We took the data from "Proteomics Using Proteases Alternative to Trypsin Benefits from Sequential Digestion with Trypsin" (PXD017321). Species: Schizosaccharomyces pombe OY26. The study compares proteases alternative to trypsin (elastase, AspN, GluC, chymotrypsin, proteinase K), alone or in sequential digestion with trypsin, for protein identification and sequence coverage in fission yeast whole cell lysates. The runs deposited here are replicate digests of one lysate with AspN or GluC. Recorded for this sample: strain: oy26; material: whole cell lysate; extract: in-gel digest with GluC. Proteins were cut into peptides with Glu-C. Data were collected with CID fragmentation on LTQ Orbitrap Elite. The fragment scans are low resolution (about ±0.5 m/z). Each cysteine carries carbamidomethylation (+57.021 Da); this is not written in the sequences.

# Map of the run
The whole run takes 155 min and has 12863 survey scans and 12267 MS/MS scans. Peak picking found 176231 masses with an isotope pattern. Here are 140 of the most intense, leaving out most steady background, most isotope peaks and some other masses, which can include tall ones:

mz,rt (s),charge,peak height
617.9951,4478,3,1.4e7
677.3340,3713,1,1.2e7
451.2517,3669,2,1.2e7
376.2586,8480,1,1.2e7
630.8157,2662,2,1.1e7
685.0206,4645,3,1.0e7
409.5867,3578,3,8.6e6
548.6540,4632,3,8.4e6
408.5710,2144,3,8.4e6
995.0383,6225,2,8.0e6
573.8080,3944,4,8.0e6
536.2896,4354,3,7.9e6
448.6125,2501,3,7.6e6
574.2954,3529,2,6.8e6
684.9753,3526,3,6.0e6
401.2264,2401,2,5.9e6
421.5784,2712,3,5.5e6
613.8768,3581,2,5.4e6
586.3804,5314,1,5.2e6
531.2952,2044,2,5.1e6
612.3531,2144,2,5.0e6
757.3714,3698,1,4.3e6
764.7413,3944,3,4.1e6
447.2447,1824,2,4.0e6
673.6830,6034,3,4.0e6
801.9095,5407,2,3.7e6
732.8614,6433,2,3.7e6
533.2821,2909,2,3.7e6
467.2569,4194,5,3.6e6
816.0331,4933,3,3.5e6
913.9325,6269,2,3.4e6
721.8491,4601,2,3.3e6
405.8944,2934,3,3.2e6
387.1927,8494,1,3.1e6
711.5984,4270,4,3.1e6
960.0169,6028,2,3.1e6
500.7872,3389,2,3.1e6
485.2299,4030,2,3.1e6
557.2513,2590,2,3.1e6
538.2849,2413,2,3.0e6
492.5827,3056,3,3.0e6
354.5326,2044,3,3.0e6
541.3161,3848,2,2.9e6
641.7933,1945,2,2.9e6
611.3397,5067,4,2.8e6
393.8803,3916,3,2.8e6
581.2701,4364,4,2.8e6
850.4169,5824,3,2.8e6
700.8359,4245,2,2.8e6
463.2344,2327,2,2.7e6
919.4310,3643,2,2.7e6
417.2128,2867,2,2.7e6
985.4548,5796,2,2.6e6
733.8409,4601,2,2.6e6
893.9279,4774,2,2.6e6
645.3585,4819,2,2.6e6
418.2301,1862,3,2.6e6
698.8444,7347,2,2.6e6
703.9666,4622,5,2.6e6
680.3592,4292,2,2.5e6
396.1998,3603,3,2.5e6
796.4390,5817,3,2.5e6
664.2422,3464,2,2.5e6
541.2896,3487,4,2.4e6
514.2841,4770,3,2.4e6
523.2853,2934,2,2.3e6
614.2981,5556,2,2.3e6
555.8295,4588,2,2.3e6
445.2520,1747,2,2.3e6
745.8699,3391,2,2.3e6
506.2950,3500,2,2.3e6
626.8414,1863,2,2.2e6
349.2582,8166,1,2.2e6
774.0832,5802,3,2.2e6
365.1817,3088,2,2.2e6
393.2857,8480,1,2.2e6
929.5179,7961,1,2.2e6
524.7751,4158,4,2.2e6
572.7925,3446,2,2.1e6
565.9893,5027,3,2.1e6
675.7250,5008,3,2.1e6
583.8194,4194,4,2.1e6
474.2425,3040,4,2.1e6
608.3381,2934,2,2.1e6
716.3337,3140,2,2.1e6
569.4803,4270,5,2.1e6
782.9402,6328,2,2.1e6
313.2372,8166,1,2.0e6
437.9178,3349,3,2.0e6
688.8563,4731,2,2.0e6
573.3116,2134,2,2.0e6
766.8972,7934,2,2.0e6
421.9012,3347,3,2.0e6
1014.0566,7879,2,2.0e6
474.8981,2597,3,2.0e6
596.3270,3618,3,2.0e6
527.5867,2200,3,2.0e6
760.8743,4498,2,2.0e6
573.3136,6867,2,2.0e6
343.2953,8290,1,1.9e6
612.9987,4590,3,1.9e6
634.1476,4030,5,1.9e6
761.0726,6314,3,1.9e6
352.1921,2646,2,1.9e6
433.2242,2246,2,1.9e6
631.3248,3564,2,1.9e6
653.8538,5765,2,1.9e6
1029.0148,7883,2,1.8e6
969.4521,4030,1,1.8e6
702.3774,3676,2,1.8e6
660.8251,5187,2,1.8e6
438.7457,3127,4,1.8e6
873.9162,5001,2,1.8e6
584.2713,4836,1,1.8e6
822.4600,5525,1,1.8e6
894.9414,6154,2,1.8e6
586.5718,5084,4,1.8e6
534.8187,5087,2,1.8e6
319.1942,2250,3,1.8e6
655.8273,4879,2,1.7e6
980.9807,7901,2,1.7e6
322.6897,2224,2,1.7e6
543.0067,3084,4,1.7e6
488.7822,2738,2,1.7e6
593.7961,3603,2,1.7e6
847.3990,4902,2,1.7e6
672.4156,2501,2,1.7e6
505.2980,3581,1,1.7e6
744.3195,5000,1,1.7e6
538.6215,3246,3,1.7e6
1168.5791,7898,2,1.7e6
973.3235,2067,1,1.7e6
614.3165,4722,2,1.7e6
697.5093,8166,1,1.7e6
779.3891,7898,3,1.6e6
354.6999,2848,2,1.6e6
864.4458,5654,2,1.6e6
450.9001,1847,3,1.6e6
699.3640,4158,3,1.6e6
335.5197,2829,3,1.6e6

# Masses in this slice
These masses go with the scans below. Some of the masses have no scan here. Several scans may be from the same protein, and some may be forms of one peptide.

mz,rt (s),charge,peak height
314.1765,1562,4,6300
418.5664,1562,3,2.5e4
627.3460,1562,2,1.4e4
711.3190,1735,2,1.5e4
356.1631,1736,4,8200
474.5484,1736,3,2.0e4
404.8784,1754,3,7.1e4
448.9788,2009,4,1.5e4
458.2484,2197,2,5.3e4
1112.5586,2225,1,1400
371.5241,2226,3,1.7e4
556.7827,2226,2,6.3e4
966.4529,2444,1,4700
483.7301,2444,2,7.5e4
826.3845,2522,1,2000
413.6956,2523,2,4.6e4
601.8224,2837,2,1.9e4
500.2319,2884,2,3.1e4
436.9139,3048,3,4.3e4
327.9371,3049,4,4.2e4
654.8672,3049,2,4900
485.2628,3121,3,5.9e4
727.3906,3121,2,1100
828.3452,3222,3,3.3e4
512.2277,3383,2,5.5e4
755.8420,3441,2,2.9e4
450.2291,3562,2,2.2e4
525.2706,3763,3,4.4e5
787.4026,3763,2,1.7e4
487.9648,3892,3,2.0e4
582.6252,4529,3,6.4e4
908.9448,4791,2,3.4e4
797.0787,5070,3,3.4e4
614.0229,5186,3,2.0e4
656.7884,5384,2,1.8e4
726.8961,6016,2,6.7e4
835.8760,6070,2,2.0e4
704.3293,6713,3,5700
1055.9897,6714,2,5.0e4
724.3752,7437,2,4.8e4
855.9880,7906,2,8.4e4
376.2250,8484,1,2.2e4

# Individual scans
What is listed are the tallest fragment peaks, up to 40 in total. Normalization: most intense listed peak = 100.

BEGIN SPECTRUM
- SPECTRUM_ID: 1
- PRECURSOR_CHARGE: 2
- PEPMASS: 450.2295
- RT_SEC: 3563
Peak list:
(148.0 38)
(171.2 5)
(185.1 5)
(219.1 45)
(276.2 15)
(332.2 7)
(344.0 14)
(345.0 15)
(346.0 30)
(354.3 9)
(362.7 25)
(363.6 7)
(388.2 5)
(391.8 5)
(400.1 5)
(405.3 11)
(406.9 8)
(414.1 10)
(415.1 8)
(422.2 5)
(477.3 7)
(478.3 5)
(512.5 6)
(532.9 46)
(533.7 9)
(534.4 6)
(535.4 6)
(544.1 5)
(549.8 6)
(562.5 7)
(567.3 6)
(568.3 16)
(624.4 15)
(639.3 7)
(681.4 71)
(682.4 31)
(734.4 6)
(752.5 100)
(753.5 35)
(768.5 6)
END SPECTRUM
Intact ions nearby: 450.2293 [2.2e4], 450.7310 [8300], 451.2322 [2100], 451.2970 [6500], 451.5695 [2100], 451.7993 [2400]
Fragment assignments: 148.0 -> y1 +E, 219.1 -> y2 +A, 332.2 -> y3 +I, 624.4 -> y5 +EY, 752.5 -> y6 +K, 276.2 -> b2 +FK, 405.3 -> b3 +E, 568.3 -> b4 +Y, 681.4 -> b5 +I, 477.3 -> y4-H2O, 388.2 -> b3-NH3, 682.4 -> b5 M+1, 753.5 -> y6 M+1
Best hit: FKEYIAE
Conf.: 99%
Close rivals: n/a
From: Negative cofactor 2 complex subunit beta (ncb2, O14348)

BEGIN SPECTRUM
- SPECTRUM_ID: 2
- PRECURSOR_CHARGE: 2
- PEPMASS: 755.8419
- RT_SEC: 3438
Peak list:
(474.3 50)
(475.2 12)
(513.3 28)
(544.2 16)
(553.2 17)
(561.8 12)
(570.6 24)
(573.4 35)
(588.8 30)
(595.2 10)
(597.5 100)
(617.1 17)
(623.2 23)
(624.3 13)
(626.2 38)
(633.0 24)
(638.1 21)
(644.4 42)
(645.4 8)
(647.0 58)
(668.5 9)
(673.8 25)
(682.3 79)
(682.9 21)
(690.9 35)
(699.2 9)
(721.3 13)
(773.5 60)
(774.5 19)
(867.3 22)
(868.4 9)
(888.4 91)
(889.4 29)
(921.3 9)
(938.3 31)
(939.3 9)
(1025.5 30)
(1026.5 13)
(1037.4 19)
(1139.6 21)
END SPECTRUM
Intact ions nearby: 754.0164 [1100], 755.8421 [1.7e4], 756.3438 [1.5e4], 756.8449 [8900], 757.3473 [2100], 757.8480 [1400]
Fragment assignments: 474.3 -> y4, 573.4 -> y5 +V, 644.4 -> y6 +A, 773.5 -> y7 +E, 888.4 -> y8 +D, 1025.5 -> y9 +H, 513.3 -> y9^2+, 1139.6 -> y10 +N, 699.2 -> y12^2+ +EE, 623.2 -> b5, 867.3 -> b7 +DE, 938.3 -> b8 +A, 1037.4 -> b9 +V, 597.5 -> b10^2+ +R, 647.0 -> b11^2+ +V, 682.3 -> b12^2+ +A, 721.3 -> b6-NH3, 921.3 -> b8-NH3, 595.2 -> a5, 475.2 -> y4 M+1, 645.4 -> y6 M+1, 774.5 -> y7 M+1, 868.4 -> b7 M+1, 889.4 -> y8 M+1, 939.3 -> b8 M+1, 1026.5 -> y9 M+1
Best hit: [Acetyl]-AEENHDEAVRVAE
Conf.: 99%
Close rivals: n/a
From: Small ribosomal subunit protein uS19B (rps1502, Q9UTQ6)

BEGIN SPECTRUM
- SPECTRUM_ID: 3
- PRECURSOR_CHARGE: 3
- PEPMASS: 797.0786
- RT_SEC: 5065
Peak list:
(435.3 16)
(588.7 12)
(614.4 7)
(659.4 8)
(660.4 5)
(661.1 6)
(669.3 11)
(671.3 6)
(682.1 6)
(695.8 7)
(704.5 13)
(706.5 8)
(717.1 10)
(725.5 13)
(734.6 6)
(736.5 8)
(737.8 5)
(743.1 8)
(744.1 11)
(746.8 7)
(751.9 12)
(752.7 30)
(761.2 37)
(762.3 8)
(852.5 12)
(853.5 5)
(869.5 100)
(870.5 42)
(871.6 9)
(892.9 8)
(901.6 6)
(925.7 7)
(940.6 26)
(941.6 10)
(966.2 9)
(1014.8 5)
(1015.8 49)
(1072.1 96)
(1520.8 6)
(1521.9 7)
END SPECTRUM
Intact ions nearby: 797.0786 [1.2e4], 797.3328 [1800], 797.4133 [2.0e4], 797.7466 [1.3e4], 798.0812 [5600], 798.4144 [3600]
Fragment assignments: none
Best hit: not identified

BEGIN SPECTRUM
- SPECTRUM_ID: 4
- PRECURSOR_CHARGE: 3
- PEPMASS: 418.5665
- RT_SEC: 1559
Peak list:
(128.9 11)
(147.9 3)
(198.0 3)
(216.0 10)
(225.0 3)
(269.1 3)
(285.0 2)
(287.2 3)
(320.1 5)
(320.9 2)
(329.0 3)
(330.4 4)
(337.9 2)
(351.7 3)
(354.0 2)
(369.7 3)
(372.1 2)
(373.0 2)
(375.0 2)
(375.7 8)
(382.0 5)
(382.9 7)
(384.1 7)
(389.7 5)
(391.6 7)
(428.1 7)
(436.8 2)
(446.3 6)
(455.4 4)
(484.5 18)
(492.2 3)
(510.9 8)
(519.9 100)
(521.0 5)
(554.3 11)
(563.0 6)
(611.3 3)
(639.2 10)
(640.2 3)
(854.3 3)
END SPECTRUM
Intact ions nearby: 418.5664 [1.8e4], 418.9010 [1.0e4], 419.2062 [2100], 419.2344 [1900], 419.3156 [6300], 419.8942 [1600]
Fragment assignments: 147.9 -> y1 +E, 285.0 -> y2 +H, 639.2 -> y5 +PKE, 320.1 -> y5^2+, 854.3 -> y7 +SK, 484.5 -> y8^2+ +I, 519.9 -> y9^2+ +A, 216.0 -> b2 +SK, 287.2 -> b3 +A, 554.3 -> b10^2+, 510.9 -> y9-H2O^2+, 198.0 -> b2-H2O, 269.1 -> b3-H2O, 640.2 -> y5 M+1
Best hit: SKAISKPKEHE
Conf.: 99%
Close rivals: n/a
From: Long-chain-fatty-acid--CoA ligase 1 (lcf1, O60135)

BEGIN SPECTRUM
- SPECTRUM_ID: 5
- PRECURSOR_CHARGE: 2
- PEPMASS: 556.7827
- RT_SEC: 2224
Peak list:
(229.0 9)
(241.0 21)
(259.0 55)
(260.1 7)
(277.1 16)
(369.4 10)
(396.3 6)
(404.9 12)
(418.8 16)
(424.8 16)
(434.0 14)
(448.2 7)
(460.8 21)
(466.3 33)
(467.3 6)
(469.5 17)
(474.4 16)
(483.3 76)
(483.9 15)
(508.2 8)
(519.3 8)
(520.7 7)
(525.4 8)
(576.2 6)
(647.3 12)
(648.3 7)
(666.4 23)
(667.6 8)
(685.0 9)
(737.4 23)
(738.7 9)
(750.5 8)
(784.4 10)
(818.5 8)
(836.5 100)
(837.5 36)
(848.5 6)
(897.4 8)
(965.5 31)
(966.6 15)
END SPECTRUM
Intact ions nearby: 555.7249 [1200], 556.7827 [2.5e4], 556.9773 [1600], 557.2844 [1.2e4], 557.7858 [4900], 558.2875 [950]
Fragment assignments: 277.1 -> y2 +EE, 576.2 -> y5 +EAV, 647.3 -> y6 +A, 784.4 -> y7 +H, 897.4 -> y8 +I, 466.3 -> b4, 666.4 -> b6 +AE, 737.4 -> b7 +A, 369.4 -> b7^2+, 836.5 -> b8 +V, 418.8 -> b8^2+, 965.5 -> b9 +E, 483.3 -> b9^2+, 448.2 -> b4-H2O, 519.3 -> b5-H2O, 818.5 -> b8-H2O, 467.3 -> b4 M+1, 667.6 -> b6 M+1, 837.5 -> b8 M+1, 966.6 -> b9 M+1
Best hit: SKIHAEAVEE
Conf.: 99%
Close rivals: n/a
From: Aromatic amino acid aminotransferase C56E4.03 (SPAC56E4.03, O14192)

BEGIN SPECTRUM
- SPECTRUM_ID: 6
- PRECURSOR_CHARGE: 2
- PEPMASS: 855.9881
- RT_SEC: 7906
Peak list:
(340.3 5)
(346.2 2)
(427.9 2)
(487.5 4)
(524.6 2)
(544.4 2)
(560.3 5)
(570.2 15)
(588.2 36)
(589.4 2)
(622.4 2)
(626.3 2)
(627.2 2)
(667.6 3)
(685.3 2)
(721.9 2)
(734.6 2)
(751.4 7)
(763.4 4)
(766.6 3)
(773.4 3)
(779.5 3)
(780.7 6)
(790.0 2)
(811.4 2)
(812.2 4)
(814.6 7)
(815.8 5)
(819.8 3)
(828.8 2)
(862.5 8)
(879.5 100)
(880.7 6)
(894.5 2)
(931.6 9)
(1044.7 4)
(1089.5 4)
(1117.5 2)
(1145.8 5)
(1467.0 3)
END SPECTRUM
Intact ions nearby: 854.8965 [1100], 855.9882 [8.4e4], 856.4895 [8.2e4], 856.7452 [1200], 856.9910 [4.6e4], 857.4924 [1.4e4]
Fragment assignments: 346.2 -> y3 +TPE, 622.4 -> y5 +EF, 931.6 -> y8 +VPI, 1044.7 -> y9 +L, 667.6 -> b6, 780.7 -> b7 +L, 879.5 -> b8 +V, 814.6 -> y7-H2O, 880.7 -> b8 M+1
Best hit: LIQNVVLVPIEFTPE
Conf.: 90%
Close rivals: n/a
From: Long-chain-fatty-acid--CoA ligase 1 (lcf1, O60135)

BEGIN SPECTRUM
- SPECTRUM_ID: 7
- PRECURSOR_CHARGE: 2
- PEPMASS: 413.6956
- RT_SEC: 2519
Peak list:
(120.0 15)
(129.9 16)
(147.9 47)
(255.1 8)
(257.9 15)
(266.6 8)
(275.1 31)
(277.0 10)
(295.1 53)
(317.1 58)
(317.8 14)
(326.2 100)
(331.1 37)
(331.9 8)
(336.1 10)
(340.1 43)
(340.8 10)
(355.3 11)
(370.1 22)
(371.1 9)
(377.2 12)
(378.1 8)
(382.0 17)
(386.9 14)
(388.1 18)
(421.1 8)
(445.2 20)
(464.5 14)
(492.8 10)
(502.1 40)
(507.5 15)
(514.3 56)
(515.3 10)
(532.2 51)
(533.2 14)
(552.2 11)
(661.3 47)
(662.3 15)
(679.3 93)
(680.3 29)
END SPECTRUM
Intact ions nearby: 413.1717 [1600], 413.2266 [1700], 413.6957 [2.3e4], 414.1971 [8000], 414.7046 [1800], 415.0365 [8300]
Fragment assignments: 147.9 -> y1 +E, 295.1 -> y2 +F, 382.0 -> y3 +S, 552.2 -> y5 +LG, 275.1 -> b2 +HH, 388.1 -> b3 +L, 445.2 -> b4 +G, 532.2 -> b5 +S, 679.3 -> b6 +F, 340.1 -> b6^2+, 277.0 -> y2-H2O, 421.1 -> y4-H2O, 370.1 -> b3-H2O, 120.0 -> F immonium, 533.2 -> b5 M+1, 680.3 -> b6 M+1
Best hit: HHLGSFE
Conf.: 99%
Close rivals: n/a
From: Small ribosomal subunit protein eS4B (rps402, Q9USW5) (or a close relative)

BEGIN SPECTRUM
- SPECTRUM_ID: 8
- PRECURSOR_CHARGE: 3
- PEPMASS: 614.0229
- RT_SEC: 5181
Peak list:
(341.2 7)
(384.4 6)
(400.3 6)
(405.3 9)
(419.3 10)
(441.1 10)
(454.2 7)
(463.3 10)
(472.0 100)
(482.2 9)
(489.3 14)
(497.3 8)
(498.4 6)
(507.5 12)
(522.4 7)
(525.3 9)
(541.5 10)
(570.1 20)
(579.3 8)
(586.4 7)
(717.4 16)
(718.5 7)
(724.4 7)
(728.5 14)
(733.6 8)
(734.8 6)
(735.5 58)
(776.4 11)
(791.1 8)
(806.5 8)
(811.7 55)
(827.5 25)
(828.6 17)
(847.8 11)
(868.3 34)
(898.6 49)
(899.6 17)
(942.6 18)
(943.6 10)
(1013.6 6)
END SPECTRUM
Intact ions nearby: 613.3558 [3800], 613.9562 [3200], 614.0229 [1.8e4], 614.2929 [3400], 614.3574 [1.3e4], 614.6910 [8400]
Fragment assignments: none
Best hit: no peptide assigned

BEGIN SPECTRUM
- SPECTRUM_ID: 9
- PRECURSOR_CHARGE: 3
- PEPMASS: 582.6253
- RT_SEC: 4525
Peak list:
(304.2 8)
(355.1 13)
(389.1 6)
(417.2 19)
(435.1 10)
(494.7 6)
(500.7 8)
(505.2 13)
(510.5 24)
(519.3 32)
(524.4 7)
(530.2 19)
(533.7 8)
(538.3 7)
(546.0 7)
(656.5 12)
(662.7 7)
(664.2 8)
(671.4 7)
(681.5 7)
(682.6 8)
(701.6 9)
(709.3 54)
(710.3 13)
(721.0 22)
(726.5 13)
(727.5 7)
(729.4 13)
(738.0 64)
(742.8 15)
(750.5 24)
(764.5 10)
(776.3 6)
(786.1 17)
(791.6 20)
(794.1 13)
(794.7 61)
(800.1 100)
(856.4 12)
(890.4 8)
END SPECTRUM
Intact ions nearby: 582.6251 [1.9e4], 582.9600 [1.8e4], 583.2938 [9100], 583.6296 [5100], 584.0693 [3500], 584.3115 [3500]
Fragment assignments: 709.3 -> y6, 856.4 -> y7 +F, 656.5 -> y11^2+, 738.0 -> y12^2+ +Y, 794.7 -> y13^2+ +I, 530.2 -> y13^3+, 435.1 -> b4, 776.3 -> b7 +RNA, 890.4 -> b8 +N, 519.3 -> b9^2+ +F, 750.5 -> b13^2+, 500.7 -> b13^3+, 800.1 -> b14^2+ +V, 533.7 -> b14^3+, 417.2 -> b4-H2O, 710.3 -> y6 M+1
Best hit: SAIYRNANFPDHLVE
Conf.: 99%
Close rivals: n/a
From: Long-chain-fatty-acid--CoA ligase 1 (lcf1, O60135)

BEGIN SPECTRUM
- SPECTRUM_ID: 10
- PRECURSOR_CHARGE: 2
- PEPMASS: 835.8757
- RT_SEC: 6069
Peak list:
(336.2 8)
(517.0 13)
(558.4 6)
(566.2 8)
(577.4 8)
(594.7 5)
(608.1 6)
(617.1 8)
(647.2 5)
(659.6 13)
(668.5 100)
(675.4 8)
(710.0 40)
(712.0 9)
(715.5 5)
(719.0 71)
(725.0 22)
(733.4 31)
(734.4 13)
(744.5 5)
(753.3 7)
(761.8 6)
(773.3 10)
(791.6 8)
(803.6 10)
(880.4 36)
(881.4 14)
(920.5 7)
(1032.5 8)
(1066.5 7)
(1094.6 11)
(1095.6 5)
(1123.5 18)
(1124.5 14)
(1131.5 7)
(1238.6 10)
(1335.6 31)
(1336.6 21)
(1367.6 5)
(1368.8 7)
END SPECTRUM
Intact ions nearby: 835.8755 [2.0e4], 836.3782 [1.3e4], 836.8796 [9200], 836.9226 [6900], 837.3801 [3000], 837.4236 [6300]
Fragment assignments: 577.4 -> y6, 733.4 -> y7 +R, 880.4 -> y8 +F, 1123.5 -> y10 +GW, 1238.6 -> y11 +D, 1335.6 -> y12 +P, 668.5 -> y12^2+, 719.0 -> y13^2+ +T, 336.2 -> b3 +SFT, 1094.6 -> b9, 1367.6 -> b12 +TGD, 659.6 -> y12-H2O^2+, 710.0 -> y13-H2O^2+, 773.3 -> b7-H2O, 920.5 -> b8-H2O, 725.0 -> b13-H2O^2+, 734.4 -> y7 M+1, 881.4 -> y8 M+1, 1095.6 -> b9 M+1, 1124.5 -> y10 M+1, 1336.6 -> y12 M+1
Best hit: SFTPDGWFRTGDVGE
Conf.: 99%
Close rivals: n/a
From: Long-chain-fatty-acid--CoA ligase 1 (lcf1, O60135)

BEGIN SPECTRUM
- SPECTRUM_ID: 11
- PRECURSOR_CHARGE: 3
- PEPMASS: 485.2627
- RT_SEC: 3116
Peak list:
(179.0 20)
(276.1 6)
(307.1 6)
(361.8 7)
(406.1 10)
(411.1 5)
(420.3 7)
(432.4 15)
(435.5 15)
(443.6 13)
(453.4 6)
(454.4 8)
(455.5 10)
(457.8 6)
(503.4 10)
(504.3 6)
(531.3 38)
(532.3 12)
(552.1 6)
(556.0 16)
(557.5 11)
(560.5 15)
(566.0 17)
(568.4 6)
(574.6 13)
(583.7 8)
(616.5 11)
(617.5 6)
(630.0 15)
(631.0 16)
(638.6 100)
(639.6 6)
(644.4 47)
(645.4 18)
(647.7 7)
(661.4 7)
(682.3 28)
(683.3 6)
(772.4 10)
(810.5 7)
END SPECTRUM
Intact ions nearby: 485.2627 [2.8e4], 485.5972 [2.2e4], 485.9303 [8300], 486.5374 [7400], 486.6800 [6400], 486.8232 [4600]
Fragment assignments: 179.0 -> y1 +C, 307.1 -> y2 +K, 454.4 -> y3 +F, 568.4 -> y4 +N, 682.3 -> y5 +N, 810.5 -> y6 +K, 406.1 -> y6^2+, 531.3 -> b5, 644.4 -> b6 +L, 772.4 -> b7 +K, 443.6 -> b8^2+ +N, 574.6 -> b10^2+ +NF, 638.6 -> b11^2+ +K, 276.1 -> a2, 532.3 -> b5 M+1, 645.4 -> b6 M+1, 683.3 -> y5 M+1
Best hit: RFAGVLKNNFKC
Conf.: 99%
Close rivals: n/a
From: Aromatic amino acid aminotransferase C56E4.03 (SPAC56E4.03, O14192)

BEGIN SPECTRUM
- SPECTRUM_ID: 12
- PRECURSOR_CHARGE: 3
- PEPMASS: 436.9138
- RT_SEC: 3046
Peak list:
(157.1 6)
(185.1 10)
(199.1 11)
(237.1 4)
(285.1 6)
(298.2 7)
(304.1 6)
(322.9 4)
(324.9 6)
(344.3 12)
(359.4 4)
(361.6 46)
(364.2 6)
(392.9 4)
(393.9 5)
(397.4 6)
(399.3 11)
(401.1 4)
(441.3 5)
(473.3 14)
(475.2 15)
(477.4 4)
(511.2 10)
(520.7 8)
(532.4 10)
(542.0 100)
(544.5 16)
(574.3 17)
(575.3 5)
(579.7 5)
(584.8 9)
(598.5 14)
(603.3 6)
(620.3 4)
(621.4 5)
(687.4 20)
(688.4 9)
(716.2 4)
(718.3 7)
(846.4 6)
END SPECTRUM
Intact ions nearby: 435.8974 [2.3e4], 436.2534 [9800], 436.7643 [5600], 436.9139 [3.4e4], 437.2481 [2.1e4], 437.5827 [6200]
Fragment assignments: 304.1 -> y2 +RE, 603.3 -> y5 +ALD, 718.3 -> y6 +D, 846.4 -> y7 +K, 473.3 -> y8^2+ +V, 542.0 -> y9^2+ +H, 361.6 -> y9^3+, 598.5 -> y10^2+ +I, 399.3 -> y10^3+, 364.2 -> b3 +IIH, 401.1 -> y3-H2O, 199.1 -> a2
Best hit: IIHVKDALDRE
Conf.: 99%
Close rivals: n/a
From: Small ribosomal subunit protein eS4B (rps402, Q9USW5) (or a close relative)

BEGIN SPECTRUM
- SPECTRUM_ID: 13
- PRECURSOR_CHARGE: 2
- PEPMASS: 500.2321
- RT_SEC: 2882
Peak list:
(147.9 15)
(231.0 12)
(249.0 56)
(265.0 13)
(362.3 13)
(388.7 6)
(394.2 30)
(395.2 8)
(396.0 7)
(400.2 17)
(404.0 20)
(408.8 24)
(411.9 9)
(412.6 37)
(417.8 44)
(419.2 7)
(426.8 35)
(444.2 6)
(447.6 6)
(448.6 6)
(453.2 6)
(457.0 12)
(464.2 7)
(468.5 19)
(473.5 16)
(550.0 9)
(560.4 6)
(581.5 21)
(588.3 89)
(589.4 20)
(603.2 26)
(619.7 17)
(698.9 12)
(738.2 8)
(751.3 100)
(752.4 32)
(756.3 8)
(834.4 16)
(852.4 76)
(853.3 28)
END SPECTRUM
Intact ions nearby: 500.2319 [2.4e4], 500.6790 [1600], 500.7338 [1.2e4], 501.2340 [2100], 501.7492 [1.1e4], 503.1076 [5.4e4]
Fragment assignments: 147.9 -> y1 +E, 249.0 -> y2 +T, 756.3 -> y6, 400.2 -> b4, 588.3 -> b6 +GM, 751.3 -> b7 +Y, 852.4 -> b8 +T, 426.8 -> b8^2+, 231.0 -> y2-H2O, 394.2 -> y3-H2O, 419.2 -> y7-H2O^2+, 447.6 -> y8-H2O^2+, 834.4 -> b8-H2O, 560.4 -> a6, 395.2 -> y3-H2O M+1, 589.4 -> b6 M+1, 752.4 -> b7 M+1, 853.3 -> b8 M+1
Best hit: SGVRGMYTE
Conf.: 99%
Close rivals: n/a
From: Long-chain-fatty-acid--CoA ligase 1 (lcf1, O60135)

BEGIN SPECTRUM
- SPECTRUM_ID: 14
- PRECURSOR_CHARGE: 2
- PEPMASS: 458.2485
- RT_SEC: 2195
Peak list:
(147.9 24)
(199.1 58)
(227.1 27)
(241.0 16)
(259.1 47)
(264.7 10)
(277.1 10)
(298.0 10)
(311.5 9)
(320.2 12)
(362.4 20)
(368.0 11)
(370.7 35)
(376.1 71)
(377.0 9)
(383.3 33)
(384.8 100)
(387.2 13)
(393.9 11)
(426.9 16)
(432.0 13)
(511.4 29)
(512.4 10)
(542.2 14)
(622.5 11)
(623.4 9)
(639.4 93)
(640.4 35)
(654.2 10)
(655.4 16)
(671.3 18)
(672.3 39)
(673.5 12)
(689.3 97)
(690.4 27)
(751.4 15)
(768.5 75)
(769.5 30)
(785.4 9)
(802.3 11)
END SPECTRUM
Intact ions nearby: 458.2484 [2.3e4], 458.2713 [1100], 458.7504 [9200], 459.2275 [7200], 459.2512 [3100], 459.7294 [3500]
Fragment assignments: 277.1 -> y2 +EE, 689.3 -> y5 +RQQ, 802.3 -> y6 +L, 227.1 -> b2 +LL, 383.3 -> b3 +R, 511.4 -> b4 +Q, 639.4 -> b5 +Q, 320.2 -> b5^2+, 768.5 -> b6 +E, 384.8 -> b6^2+, 387.2 -> y3-H2O, 671.3 -> y5-H2O, 672.3 -> y5-NH3, 785.4 -> y6-NH3, 751.4 -> b6-NH3, 199.1 -> a2, 512.4 -> b4 M+1, 640.4 -> b5 M+1, 673.5 -> y5-NH3 M+1, 690.4 -> y5 M+1, 769.5 -> b6 M+1
Best hit: LLRQQEE
Conf.: 99%
Close rivals: n/a
From: Negative cofactor 2 complex subunit beta (ncb2, O14348)

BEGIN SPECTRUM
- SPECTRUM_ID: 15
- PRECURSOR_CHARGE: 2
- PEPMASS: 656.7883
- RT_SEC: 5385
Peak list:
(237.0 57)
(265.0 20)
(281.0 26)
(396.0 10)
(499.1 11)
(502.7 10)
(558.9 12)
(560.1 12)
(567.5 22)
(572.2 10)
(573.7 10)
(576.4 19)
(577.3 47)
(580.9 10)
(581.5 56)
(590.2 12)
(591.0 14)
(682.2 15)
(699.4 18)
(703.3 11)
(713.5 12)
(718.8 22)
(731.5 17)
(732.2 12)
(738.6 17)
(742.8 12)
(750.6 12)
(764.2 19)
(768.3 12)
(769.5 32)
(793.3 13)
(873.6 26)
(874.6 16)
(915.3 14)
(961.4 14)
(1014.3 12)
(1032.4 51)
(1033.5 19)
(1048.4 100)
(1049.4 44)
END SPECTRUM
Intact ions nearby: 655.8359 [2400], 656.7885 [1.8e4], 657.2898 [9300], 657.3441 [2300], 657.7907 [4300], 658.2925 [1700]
Fragment assignments: 281.0 -> y2 +FD, 961.4 -> y8, 1048.4 -> y9 +S, 265.0 -> b2 +TY, 1032.4 -> b9, 590.2 -> b10^2+ +F, 1014.3 -> b9-H2O, 237.0 -> a2, 1033.5 -> b9 M+1, 1049.4 -> y9 M+1
Best hit: TYSDDVHTLFD
Conf.: 99%
Close rivals: n/a
From: Long-chain-fatty-acid--CoA ligase 1 (lcf1, O60135)

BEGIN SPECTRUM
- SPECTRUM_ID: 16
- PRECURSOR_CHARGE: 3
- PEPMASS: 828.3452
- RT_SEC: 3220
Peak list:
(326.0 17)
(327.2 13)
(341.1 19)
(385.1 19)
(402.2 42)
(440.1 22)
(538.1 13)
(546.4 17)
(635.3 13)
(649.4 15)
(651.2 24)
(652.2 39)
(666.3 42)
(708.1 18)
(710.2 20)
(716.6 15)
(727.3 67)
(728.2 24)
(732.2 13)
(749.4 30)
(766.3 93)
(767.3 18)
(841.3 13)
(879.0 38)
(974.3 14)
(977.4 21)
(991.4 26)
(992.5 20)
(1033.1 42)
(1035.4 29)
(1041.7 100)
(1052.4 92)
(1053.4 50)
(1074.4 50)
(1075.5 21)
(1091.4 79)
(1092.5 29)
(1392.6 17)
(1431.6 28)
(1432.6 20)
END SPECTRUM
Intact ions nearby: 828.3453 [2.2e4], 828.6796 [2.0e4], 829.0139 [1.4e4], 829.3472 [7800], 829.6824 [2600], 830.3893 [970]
Fragment assignments: none
Best hit: unknown

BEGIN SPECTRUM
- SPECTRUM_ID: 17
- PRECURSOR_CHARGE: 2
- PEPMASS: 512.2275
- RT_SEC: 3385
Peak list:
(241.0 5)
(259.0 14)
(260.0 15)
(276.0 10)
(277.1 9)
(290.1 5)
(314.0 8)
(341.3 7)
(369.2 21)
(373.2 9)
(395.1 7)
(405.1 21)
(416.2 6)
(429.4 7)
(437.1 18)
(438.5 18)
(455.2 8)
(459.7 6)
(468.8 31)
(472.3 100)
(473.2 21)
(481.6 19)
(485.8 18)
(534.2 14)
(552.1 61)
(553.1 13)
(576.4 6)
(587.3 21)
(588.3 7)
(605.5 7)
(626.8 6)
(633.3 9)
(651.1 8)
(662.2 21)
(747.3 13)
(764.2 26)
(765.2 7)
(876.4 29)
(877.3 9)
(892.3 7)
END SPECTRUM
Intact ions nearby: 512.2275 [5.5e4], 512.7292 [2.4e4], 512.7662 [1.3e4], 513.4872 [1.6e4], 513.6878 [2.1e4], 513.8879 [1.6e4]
Fragment assignments: 277.1 -> y2 +EE, 437.1 -> y3 +C, 552.1 -> y4 +D, 651.1 -> y5 +V, 764.2 -> y6 +L, 892.3 -> y7 +K, 260.0 -> b2 +MK, 373.2 -> b3 +L, 472.3 -> b4 +V, 587.3 -> b5 +D, 747.3 -> b6 +C, 876.4 -> b7 +E, 259.0 -> y2-H2O, 633.3 -> y5-H2O, 455.2 -> b4-NH3, 473.2 -> b4 M+1, 553.1 -> y4 M+1, 588.3 -> b5 M+1, 765.2 -> y6 M+1, 877.3 -> b7 M+1
Best hit: MKLVDCEE
Conf.: 99%
Close rivals: n/a
From: Long-chain-fatty-acid--CoA ligase 1 (lcf1, O60135)

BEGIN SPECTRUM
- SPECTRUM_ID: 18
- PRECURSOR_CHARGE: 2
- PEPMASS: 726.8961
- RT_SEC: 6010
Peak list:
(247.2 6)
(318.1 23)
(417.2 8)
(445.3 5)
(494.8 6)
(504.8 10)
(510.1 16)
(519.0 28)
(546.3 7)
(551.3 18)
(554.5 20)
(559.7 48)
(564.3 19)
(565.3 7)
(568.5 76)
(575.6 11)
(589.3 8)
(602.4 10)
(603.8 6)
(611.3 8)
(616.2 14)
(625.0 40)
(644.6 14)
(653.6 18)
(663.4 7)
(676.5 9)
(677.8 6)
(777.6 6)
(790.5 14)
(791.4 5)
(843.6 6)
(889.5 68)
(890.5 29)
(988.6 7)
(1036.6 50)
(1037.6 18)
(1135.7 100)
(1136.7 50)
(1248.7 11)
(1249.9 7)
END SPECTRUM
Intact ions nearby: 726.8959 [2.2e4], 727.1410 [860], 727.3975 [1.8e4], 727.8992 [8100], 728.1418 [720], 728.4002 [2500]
Fragment assignments: 318.1 -> y3 +IGE, 417.2 -> y4 +V, 564.3 -> y5 +F, 663.4 -> y6 +V, 777.6 -> y7 +N, 589.3 -> b5, 676.5 -> b6 +S, 790.5 -> b7 +N, 889.5 -> b8 +V, 445.3 -> b8^2+, 1036.6 -> b9 +F, 519.0 -> b9^2+, 1135.7 -> b10 +V, 568.5 -> b10^2+, 1248.7 -> b11 +I, 625.0 -> b11^2+, 546.3 -> y5-H2O, 653.6 -> y12^2+ or b12^2+, 565.3 -> y5 M+1, 791.4 -> b7 M+1, 890.5 -> b8 M+1, 1037.6 -> b9 M+1, 1136.7 -> b10 M+1, 1249.9 -> b11 M+1
Best hit: FATRLSNVFVIGE
Conf.: 99%
Close rivals: n/a
From: Small ribosomal subunit protein eS4B (rps402, Q9USW5) (or a close relative)

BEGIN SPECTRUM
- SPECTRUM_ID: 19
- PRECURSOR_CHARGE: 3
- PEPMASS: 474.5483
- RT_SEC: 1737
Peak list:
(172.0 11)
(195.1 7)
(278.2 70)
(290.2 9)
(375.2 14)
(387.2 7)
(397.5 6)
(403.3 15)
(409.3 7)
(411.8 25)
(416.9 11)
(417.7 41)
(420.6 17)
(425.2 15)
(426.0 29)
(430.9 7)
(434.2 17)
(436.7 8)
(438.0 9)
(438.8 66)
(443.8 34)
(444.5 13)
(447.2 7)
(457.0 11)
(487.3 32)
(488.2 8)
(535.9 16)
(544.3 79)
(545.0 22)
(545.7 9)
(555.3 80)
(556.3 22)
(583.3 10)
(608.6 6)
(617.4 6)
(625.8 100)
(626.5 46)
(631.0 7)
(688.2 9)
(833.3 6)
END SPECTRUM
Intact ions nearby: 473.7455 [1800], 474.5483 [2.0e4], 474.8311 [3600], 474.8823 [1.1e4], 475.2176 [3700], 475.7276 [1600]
Fragment assignments: 555.3 -> y5, 278.2 -> y5^2+, 375.2 -> y7^2+ +GH, 443.8 -> y8^2+ +H, 487.3 -> y9^2+ +S, 544.3 -> y10^2+ +N, 625.8 -> y11^2+ +Y, 417.7 -> y11^3+, 172.0 -> b2 +GN, 434.2 -> b8^2+, 425.2 -> b8-H2O^2+, 556.3 -> y5 M+1
Best hit: GNYNSHGHPPRGE
Conf.: 99%
Close rivals: n/a
From: Long-chain-fatty-acid--CoA ligase 1 (lcf1, O60135)

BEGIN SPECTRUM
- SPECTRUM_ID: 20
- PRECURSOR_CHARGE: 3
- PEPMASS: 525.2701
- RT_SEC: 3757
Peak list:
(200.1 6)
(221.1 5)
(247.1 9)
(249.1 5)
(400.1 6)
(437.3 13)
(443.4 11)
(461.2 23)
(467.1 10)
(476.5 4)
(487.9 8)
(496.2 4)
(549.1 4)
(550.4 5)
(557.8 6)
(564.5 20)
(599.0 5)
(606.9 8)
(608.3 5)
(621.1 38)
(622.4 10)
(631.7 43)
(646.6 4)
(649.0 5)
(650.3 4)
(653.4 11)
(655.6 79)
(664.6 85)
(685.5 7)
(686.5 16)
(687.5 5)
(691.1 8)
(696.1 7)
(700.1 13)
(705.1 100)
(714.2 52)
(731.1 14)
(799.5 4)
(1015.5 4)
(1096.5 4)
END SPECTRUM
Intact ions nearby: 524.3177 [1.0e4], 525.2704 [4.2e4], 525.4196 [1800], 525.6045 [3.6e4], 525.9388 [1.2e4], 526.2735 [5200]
Fragment assignments: 247.1 -> y2 +VE, 461.2 -> y8^2+, 631.7 -> y11^2+ +PKD, 731.1 -> y13^2+ +AQ, 653.4 -> b6, 564.5 -> b10^2+, 621.1 -> b11^2+ +L, 664.6 -> b12^2+ +S, 443.4 -> b12^3+, 714.2 -> b13^2+ +V, 622.4 -> y11-H2O^2+, 686.5 -> y12-H2O^2+, 655.6 -> b12-H2O^2+, 705.1 -> b13-H2O^2+
Best hit: [Acetyl]-AAQPKDLSHHLSVE
Conf.: 99%
Close rivals: n/a
From: Aromatic amino acid aminotransferase C56E4.03 (SPAC56E4.03, O14192)

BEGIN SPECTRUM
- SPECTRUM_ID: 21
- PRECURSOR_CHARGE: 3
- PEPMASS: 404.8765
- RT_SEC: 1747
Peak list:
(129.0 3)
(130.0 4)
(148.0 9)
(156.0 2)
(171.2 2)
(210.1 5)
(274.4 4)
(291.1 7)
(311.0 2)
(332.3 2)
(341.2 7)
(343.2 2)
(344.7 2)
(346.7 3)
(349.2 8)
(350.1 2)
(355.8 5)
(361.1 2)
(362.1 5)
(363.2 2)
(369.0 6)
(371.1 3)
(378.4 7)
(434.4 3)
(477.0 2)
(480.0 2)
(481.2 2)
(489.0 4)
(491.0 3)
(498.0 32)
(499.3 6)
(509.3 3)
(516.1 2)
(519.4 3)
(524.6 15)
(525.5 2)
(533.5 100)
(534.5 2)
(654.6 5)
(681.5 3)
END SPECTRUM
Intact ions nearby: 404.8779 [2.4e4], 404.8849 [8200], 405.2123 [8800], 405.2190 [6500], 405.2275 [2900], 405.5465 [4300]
Fragment assignments: 148.0 -> y1 +E, 332.3 -> y3 +AL, 681.5 -> b5, 341.2 -> b5^2+, 533.5 -> y9^2+ or b9^2+
Best hit: FKEYIAEALE
Conf.: 55%
Close rivals: n/a
From: Negative cofactor 2 complex subunit beta (ncb2, O14348), if the peptide is right

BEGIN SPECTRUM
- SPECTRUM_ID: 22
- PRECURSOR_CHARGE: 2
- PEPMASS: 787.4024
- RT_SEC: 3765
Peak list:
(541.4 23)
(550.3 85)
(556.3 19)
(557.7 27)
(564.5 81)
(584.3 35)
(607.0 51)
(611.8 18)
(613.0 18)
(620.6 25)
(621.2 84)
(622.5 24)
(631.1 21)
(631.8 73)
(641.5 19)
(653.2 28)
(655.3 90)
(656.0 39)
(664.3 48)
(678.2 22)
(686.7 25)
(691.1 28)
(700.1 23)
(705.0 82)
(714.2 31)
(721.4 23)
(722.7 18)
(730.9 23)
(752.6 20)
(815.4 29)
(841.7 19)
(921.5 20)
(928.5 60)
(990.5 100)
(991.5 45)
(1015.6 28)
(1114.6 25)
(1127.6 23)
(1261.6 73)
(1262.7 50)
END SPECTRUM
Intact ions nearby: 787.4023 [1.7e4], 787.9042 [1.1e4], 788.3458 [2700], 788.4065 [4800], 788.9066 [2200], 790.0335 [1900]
Same neutral mass as scan 20, in a different charge state and at about the same time. Recurring here: scan 20's b6, b10^2+, b12^2+, y11^2+ and y13^2+.
Fragment assignments: 584.3 -> y5, 721.4 -> y6 +H, 921.5 -> y8 +LS, 1261.6 -> y11 +PKD, 631.8 -> y11^2+, 730.9 -> y13^2+ +AQ, 653.2 -> b6, 990.5 -> b9 +LSH, 1127.6 -> b10 +H, 564.5 -> b10^2+, 664.3 -> b12^2+ +LS, 991.5 -> b9 M+1, 1262.7 -> y11 M+1
Best hit: [Acetyl]-AAQPKDLSHHLSVE
Conf.: 99%
Close rivals: n/a
From: Aromatic amino acid aminotransferase C56E4.03 (SPAC56E4.03, O14192)

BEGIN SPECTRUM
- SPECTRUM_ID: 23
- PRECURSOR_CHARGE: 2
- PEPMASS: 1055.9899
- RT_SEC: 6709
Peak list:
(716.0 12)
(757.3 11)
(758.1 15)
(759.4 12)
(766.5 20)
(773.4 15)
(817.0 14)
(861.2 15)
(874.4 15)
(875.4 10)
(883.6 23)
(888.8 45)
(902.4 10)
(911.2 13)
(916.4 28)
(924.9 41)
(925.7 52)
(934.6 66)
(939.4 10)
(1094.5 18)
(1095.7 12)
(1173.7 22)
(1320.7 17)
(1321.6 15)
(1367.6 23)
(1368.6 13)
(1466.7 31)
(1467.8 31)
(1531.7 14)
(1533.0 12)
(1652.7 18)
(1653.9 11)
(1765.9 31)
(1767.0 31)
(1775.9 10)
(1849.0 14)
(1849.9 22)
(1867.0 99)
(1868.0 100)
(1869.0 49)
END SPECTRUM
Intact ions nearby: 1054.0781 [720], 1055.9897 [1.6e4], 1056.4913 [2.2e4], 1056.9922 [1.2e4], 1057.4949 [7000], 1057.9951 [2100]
Compared with scan 10, the neutral mass is about 440.23 Da heavier. Recurring here: that scan's b9 and b12. Moved by the same mass, divided by the ion's charge: that scan's y7 to 1173.7 (y11 here), y8 to 1320.7 (y12 here), y12 to 1775.9 (y16 here), y12^2+ to 888.8 (y16^2+ here).
Fragment assignments: 916.4 -> y9, 1173.7 -> y11 +RT, 1320.7 -> y12 +F, 1775.9 -> y16, 888.8 -> y16^2+, 1094.5 -> b9, 1367.6 -> b12 +TGD, 1466.7 -> b13 +V, 1652.7 -> b15 +GE, 1765.9 -> b16 +L, 883.6 -> b16^2+, 1867.0 -> b17 +T, 773.4 -> b7-H2O, 1849.9 -> b17-NH3, 1321.6 -> y12 M+1, 1368.6 -> b12 M+1, 1467.8 -> b13 M+1, 1653.9 -> b15 M+1, 1767.0 -> b16 M+1, 1868.0 -> b17 M+1
Best hit: SFTPDGWFRTGDVGELTPE
Conf.: 99%
Close rivals: n/a
From: Long-chain-fatty-acid--CoA ligase 1 (lcf1, O60135)

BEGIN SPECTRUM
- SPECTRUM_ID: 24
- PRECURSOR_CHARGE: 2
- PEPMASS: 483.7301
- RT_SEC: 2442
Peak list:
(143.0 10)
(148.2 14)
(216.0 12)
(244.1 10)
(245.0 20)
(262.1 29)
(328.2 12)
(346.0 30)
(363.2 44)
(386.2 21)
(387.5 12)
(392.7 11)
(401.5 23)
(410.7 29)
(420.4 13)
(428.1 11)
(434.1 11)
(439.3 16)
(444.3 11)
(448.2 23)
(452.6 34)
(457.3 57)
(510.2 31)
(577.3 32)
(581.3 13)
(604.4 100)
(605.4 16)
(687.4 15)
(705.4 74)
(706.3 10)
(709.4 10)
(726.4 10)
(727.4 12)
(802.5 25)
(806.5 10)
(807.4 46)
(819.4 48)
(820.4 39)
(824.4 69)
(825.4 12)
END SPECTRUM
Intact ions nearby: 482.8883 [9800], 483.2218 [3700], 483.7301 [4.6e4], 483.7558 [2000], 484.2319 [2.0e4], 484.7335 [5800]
Fragment assignments: 148.2 -> y1 +E, 262.1 -> y2 +N, 363.2 -> y3 +T, 510.2 -> y4 +F, 581.3 -> y5 +A, 709.4 -> y6 +K, 824.4 -> y7 +D, 448.2 -> y8^2+ +A, 386.2 -> b4, 457.3 -> b5 +A, 604.4 -> b6 +F, 705.4 -> b7 +T, 819.4 -> b8 +N, 244.1 -> y2-H2O, 807.4 -> y7-NH3, 439.3 -> b5-H2O, 687.4 -> b7-H2O, 802.5 -> b8-NH3, 605.4 -> b6 M+1, 706.3 -> b7 M+1, 825.4 -> y7 M+1
Best hit: AADKAFTNE
Conf.: 99%
Close rivals: n/a
From: Aromatic amino acid aminotransferase C56E4.03 (SPAC56E4.03, O14192)

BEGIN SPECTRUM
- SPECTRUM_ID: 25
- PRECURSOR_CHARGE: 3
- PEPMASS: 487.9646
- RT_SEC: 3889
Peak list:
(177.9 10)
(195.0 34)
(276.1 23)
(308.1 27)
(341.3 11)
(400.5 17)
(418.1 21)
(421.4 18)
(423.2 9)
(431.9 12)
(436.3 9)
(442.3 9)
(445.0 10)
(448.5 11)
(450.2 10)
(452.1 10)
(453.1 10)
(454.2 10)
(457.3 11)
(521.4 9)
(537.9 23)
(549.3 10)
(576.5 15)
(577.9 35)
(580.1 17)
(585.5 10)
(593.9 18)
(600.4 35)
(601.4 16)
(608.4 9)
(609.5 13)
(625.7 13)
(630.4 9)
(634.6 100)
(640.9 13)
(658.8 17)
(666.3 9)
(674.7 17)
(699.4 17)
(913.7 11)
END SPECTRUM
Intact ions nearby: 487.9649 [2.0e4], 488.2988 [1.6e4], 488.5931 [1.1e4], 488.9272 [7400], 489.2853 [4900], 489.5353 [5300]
Fragment assignments: 276.1 -> y2 +KE, 600.4 -> y5 +NPL, 699.4 -> y6 +V, 913.7 -> y8 +TL, 457.3 -> y8^2+, 577.9 -> y10^2+ +LK, 634.6 -> y11^2+ +L, 195.0 -> b2 +GH, 308.1 -> b3 +L, 421.4 -> b4 +L, 549.3 -> b5 +K, 431.9 -> b8^2+ +TLV, 593.9 -> b11^2+ +NPL, 521.4 -> y9^2+ or a5, 601.4 -> y5 M+1
Best hit: GHLLKTLVNPLKE
Conf.: 99%
Close rivals: n/a
From: Long-chain-fatty-acid--CoA ligase 1 (lcf1, O60135)

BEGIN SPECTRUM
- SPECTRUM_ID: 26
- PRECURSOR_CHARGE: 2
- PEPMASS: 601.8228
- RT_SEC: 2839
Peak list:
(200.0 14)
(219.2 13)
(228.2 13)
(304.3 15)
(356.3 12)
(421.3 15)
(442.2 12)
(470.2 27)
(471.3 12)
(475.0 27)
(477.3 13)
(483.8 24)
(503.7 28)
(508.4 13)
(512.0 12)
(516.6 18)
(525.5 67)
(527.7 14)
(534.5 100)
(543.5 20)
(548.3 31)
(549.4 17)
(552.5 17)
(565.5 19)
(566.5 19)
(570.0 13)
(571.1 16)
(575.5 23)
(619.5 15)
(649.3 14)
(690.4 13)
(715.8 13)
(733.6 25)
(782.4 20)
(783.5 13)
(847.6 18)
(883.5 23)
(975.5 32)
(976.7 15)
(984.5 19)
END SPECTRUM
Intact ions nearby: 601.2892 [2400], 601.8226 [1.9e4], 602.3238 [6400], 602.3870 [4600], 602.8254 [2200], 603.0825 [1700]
Fragment assignments: 219.2 -> y2 +TV, 421.3 -> y4 +TT, 975.5 -> y9, 228.2 -> b2 +NL, 356.3 -> b3 +K, 470.2 -> b4 +N, 782.4 -> b7 +PSQ, 883.5 -> b8 +T, 984.5 -> b9 +T, 543.5 -> b10^2+ +T, 534.5 -> b10-H2O^2+, 976.7 -> y9 M+1
Best hit: NLKNPSQTTTV
Conf.: 99%
Close rivals: n/a
From: Uncharacterized protein C211.03 (SPBC211.03c, Q9P7R8)

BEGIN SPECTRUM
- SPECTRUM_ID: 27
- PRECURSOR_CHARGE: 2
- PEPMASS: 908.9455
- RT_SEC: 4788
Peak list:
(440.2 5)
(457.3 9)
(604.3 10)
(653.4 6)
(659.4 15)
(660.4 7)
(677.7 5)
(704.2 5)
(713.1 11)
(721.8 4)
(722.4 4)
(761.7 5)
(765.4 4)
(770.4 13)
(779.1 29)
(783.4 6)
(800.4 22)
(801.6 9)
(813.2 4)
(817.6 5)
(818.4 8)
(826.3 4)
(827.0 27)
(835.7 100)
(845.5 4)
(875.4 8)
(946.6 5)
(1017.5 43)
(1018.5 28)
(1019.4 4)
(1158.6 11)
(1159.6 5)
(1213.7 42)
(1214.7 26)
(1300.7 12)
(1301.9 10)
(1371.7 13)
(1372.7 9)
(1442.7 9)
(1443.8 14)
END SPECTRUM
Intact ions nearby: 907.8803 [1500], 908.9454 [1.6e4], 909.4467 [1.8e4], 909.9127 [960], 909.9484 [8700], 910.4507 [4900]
Fragment assignments: 604.3 -> y6, 800.4 -> y8 +PV, 1158.6 -> y11 +PFN, 1443.8 -> y13 +ER, 722.4 -> y13^2+, 659.4 -> b6, 1017.5 -> b9 +PFN, 1213.7 -> b11 +PV, 1300.7 -> b12 +S, 1371.7 -> b13 +A, 1442.7 -> b14 +A, 835.7 -> b16^2+ +NL, 783.4 -> y8-NH3, 875.4 -> a8, 660.4 -> b6 M+1, 801.6 -> y8 M+1, 1018.5 -> b9 M+1, 1159.6 -> y11 M+1, 1214.7 -> b11 M+1, 1372.7 -> b13 M+1
Best hit: ATSNERPFNPVSAANLE
Conf.: 99%
Close rivals: n/a
From: Enhancer of mRNA-decapping protein 4-like protein pdc1 (pdc1, O13892)

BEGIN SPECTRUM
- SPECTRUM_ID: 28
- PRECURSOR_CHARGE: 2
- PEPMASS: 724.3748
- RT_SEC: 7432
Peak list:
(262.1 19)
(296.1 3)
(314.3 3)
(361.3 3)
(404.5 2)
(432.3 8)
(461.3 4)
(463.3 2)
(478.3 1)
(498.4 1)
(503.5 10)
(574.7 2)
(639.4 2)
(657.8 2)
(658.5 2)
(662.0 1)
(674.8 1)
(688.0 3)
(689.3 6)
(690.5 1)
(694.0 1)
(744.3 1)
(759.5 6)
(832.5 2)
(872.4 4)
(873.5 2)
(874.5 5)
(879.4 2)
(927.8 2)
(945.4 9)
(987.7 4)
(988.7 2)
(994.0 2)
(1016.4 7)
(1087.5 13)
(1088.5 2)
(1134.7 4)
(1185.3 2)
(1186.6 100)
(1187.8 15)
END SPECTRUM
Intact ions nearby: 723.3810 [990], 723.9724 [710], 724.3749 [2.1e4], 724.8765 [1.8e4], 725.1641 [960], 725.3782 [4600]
Fragment assignments: none
Best hit: no confident match

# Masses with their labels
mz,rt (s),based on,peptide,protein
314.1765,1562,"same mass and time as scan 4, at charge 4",SKAISKPKEHE,lcf1
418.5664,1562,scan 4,SKAISKPKEHE,lcf1
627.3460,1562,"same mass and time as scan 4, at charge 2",SKAISKPKEHE,lcf1
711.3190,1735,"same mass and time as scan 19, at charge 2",GNYNSHGHPPRGE,lcf1
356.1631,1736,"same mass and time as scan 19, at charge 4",GNYNSHGHPPRGE,lcf1
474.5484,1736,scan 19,GNYNSHGHPPRGE,lcf1
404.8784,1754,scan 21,FKEYIAEALE (uncertain),"ncb2, if the peptide is right"
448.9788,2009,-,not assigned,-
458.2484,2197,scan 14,LLRQQEE,ncb2
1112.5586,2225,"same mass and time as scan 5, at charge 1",SKIHAEAVEE,SPAC56E4.03
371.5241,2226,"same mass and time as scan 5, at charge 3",SKIHAEAVEE,SPAC56E4.03
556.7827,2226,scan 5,SKIHAEAVEE,SPAC56E4.03
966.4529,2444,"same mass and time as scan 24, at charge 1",AADKAFTNE,SPAC56E4.03
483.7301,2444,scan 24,AADKAFTNE,SPAC56E4.03
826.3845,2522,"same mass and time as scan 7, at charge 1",HHLGSFE,rps402 (or a close relative)
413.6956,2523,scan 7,HHLGSFE,rps402 (or a close relative)
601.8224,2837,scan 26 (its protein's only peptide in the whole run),NLKNPSQTTTV,SPBC211.03c (rests on one peptide)
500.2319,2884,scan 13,SGVRGMYTE,lcf1
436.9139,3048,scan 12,IIHVKDALDRE,rps402 (or a close relative)
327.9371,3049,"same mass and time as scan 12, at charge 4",IIHVKDALDRE,rps402 (or a close relative)
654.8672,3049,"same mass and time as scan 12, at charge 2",IIHVKDALDRE,rps402 (or a close relative)
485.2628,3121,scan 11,RFAGVLKNNFKC,SPAC56E4.03
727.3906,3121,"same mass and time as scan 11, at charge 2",RFAGVLKNNFKC,SPAC56E4.03
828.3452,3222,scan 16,not assigned,-
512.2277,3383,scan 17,MKLVDCEE,lcf1
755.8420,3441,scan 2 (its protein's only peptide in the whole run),[Acetyl]-AEENHDEAVRVAE,rps1502 (rests on one peptide)
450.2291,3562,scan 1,FKEYIAE,ncb2
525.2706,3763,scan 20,[Acetyl]-AAQPKDLSHHLSVE,SPAC56E4.03
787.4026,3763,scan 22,[Acetyl]-AAQPKDLSHHLSVE,SPAC56E4.03
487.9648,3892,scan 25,GHLLKTLVNPLKE,lcf1
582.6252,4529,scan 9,SAIYRNANFPDHLVE,lcf1
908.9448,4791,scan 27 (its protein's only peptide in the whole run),ATSNERPFNPVSAANLE,pdc1 (rests on one peptide)
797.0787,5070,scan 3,not assigned,-
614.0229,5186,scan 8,not assigned,-
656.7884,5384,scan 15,TYSDDVHTLFD,lcf1
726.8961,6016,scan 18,FATRLSNVFVIGE,rps402 (or a close relative)
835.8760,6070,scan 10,SFTPDGWFRTGDVGE,lcf1
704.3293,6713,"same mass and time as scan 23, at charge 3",SFTPDGWFRTGDVGELTPE,lcf1
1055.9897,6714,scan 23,SFTPDGWFRTGDVGELTPE,lcf1
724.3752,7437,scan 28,not assigned,-
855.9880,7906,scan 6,LIQNVVLVPIEFTPE,lcf1
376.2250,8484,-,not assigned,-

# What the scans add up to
- Scans 1 and 14: 2 peptides of Negative cofactor 2 complex subunit beta (ncb2, O14348). These scans cover residues 80-86 and 118-124 of its 161 residues. Scan 21 may belong here too.
- Scans 4, 6, 9, 10, 13, 15, 17, 19, 23 and 25: 10 peptides of Long-chain-fatty-acid--CoA ligase 1 (lcf1, O60135). These scans cover residues 5-41, 167-188, 465-485, 507-525 and 633-647 of its 676 residues.
- Scans 5, 11, 20, 22 and 24: 4 peptides of Aromatic amino acid aminotransferase C56E4.03 (SPAC56E4.03, O14192). These scans cover residues 2-15, 262-270, 414-423 and 463-474 of its 474 residues.
- Scans 7, 12 and 18: 3 peptides of Small ribosomal subunit protein eS4B (rps402, Q9USW5). These scans cover residues 200-230 of its 262 residues. Each could also come from a close relative.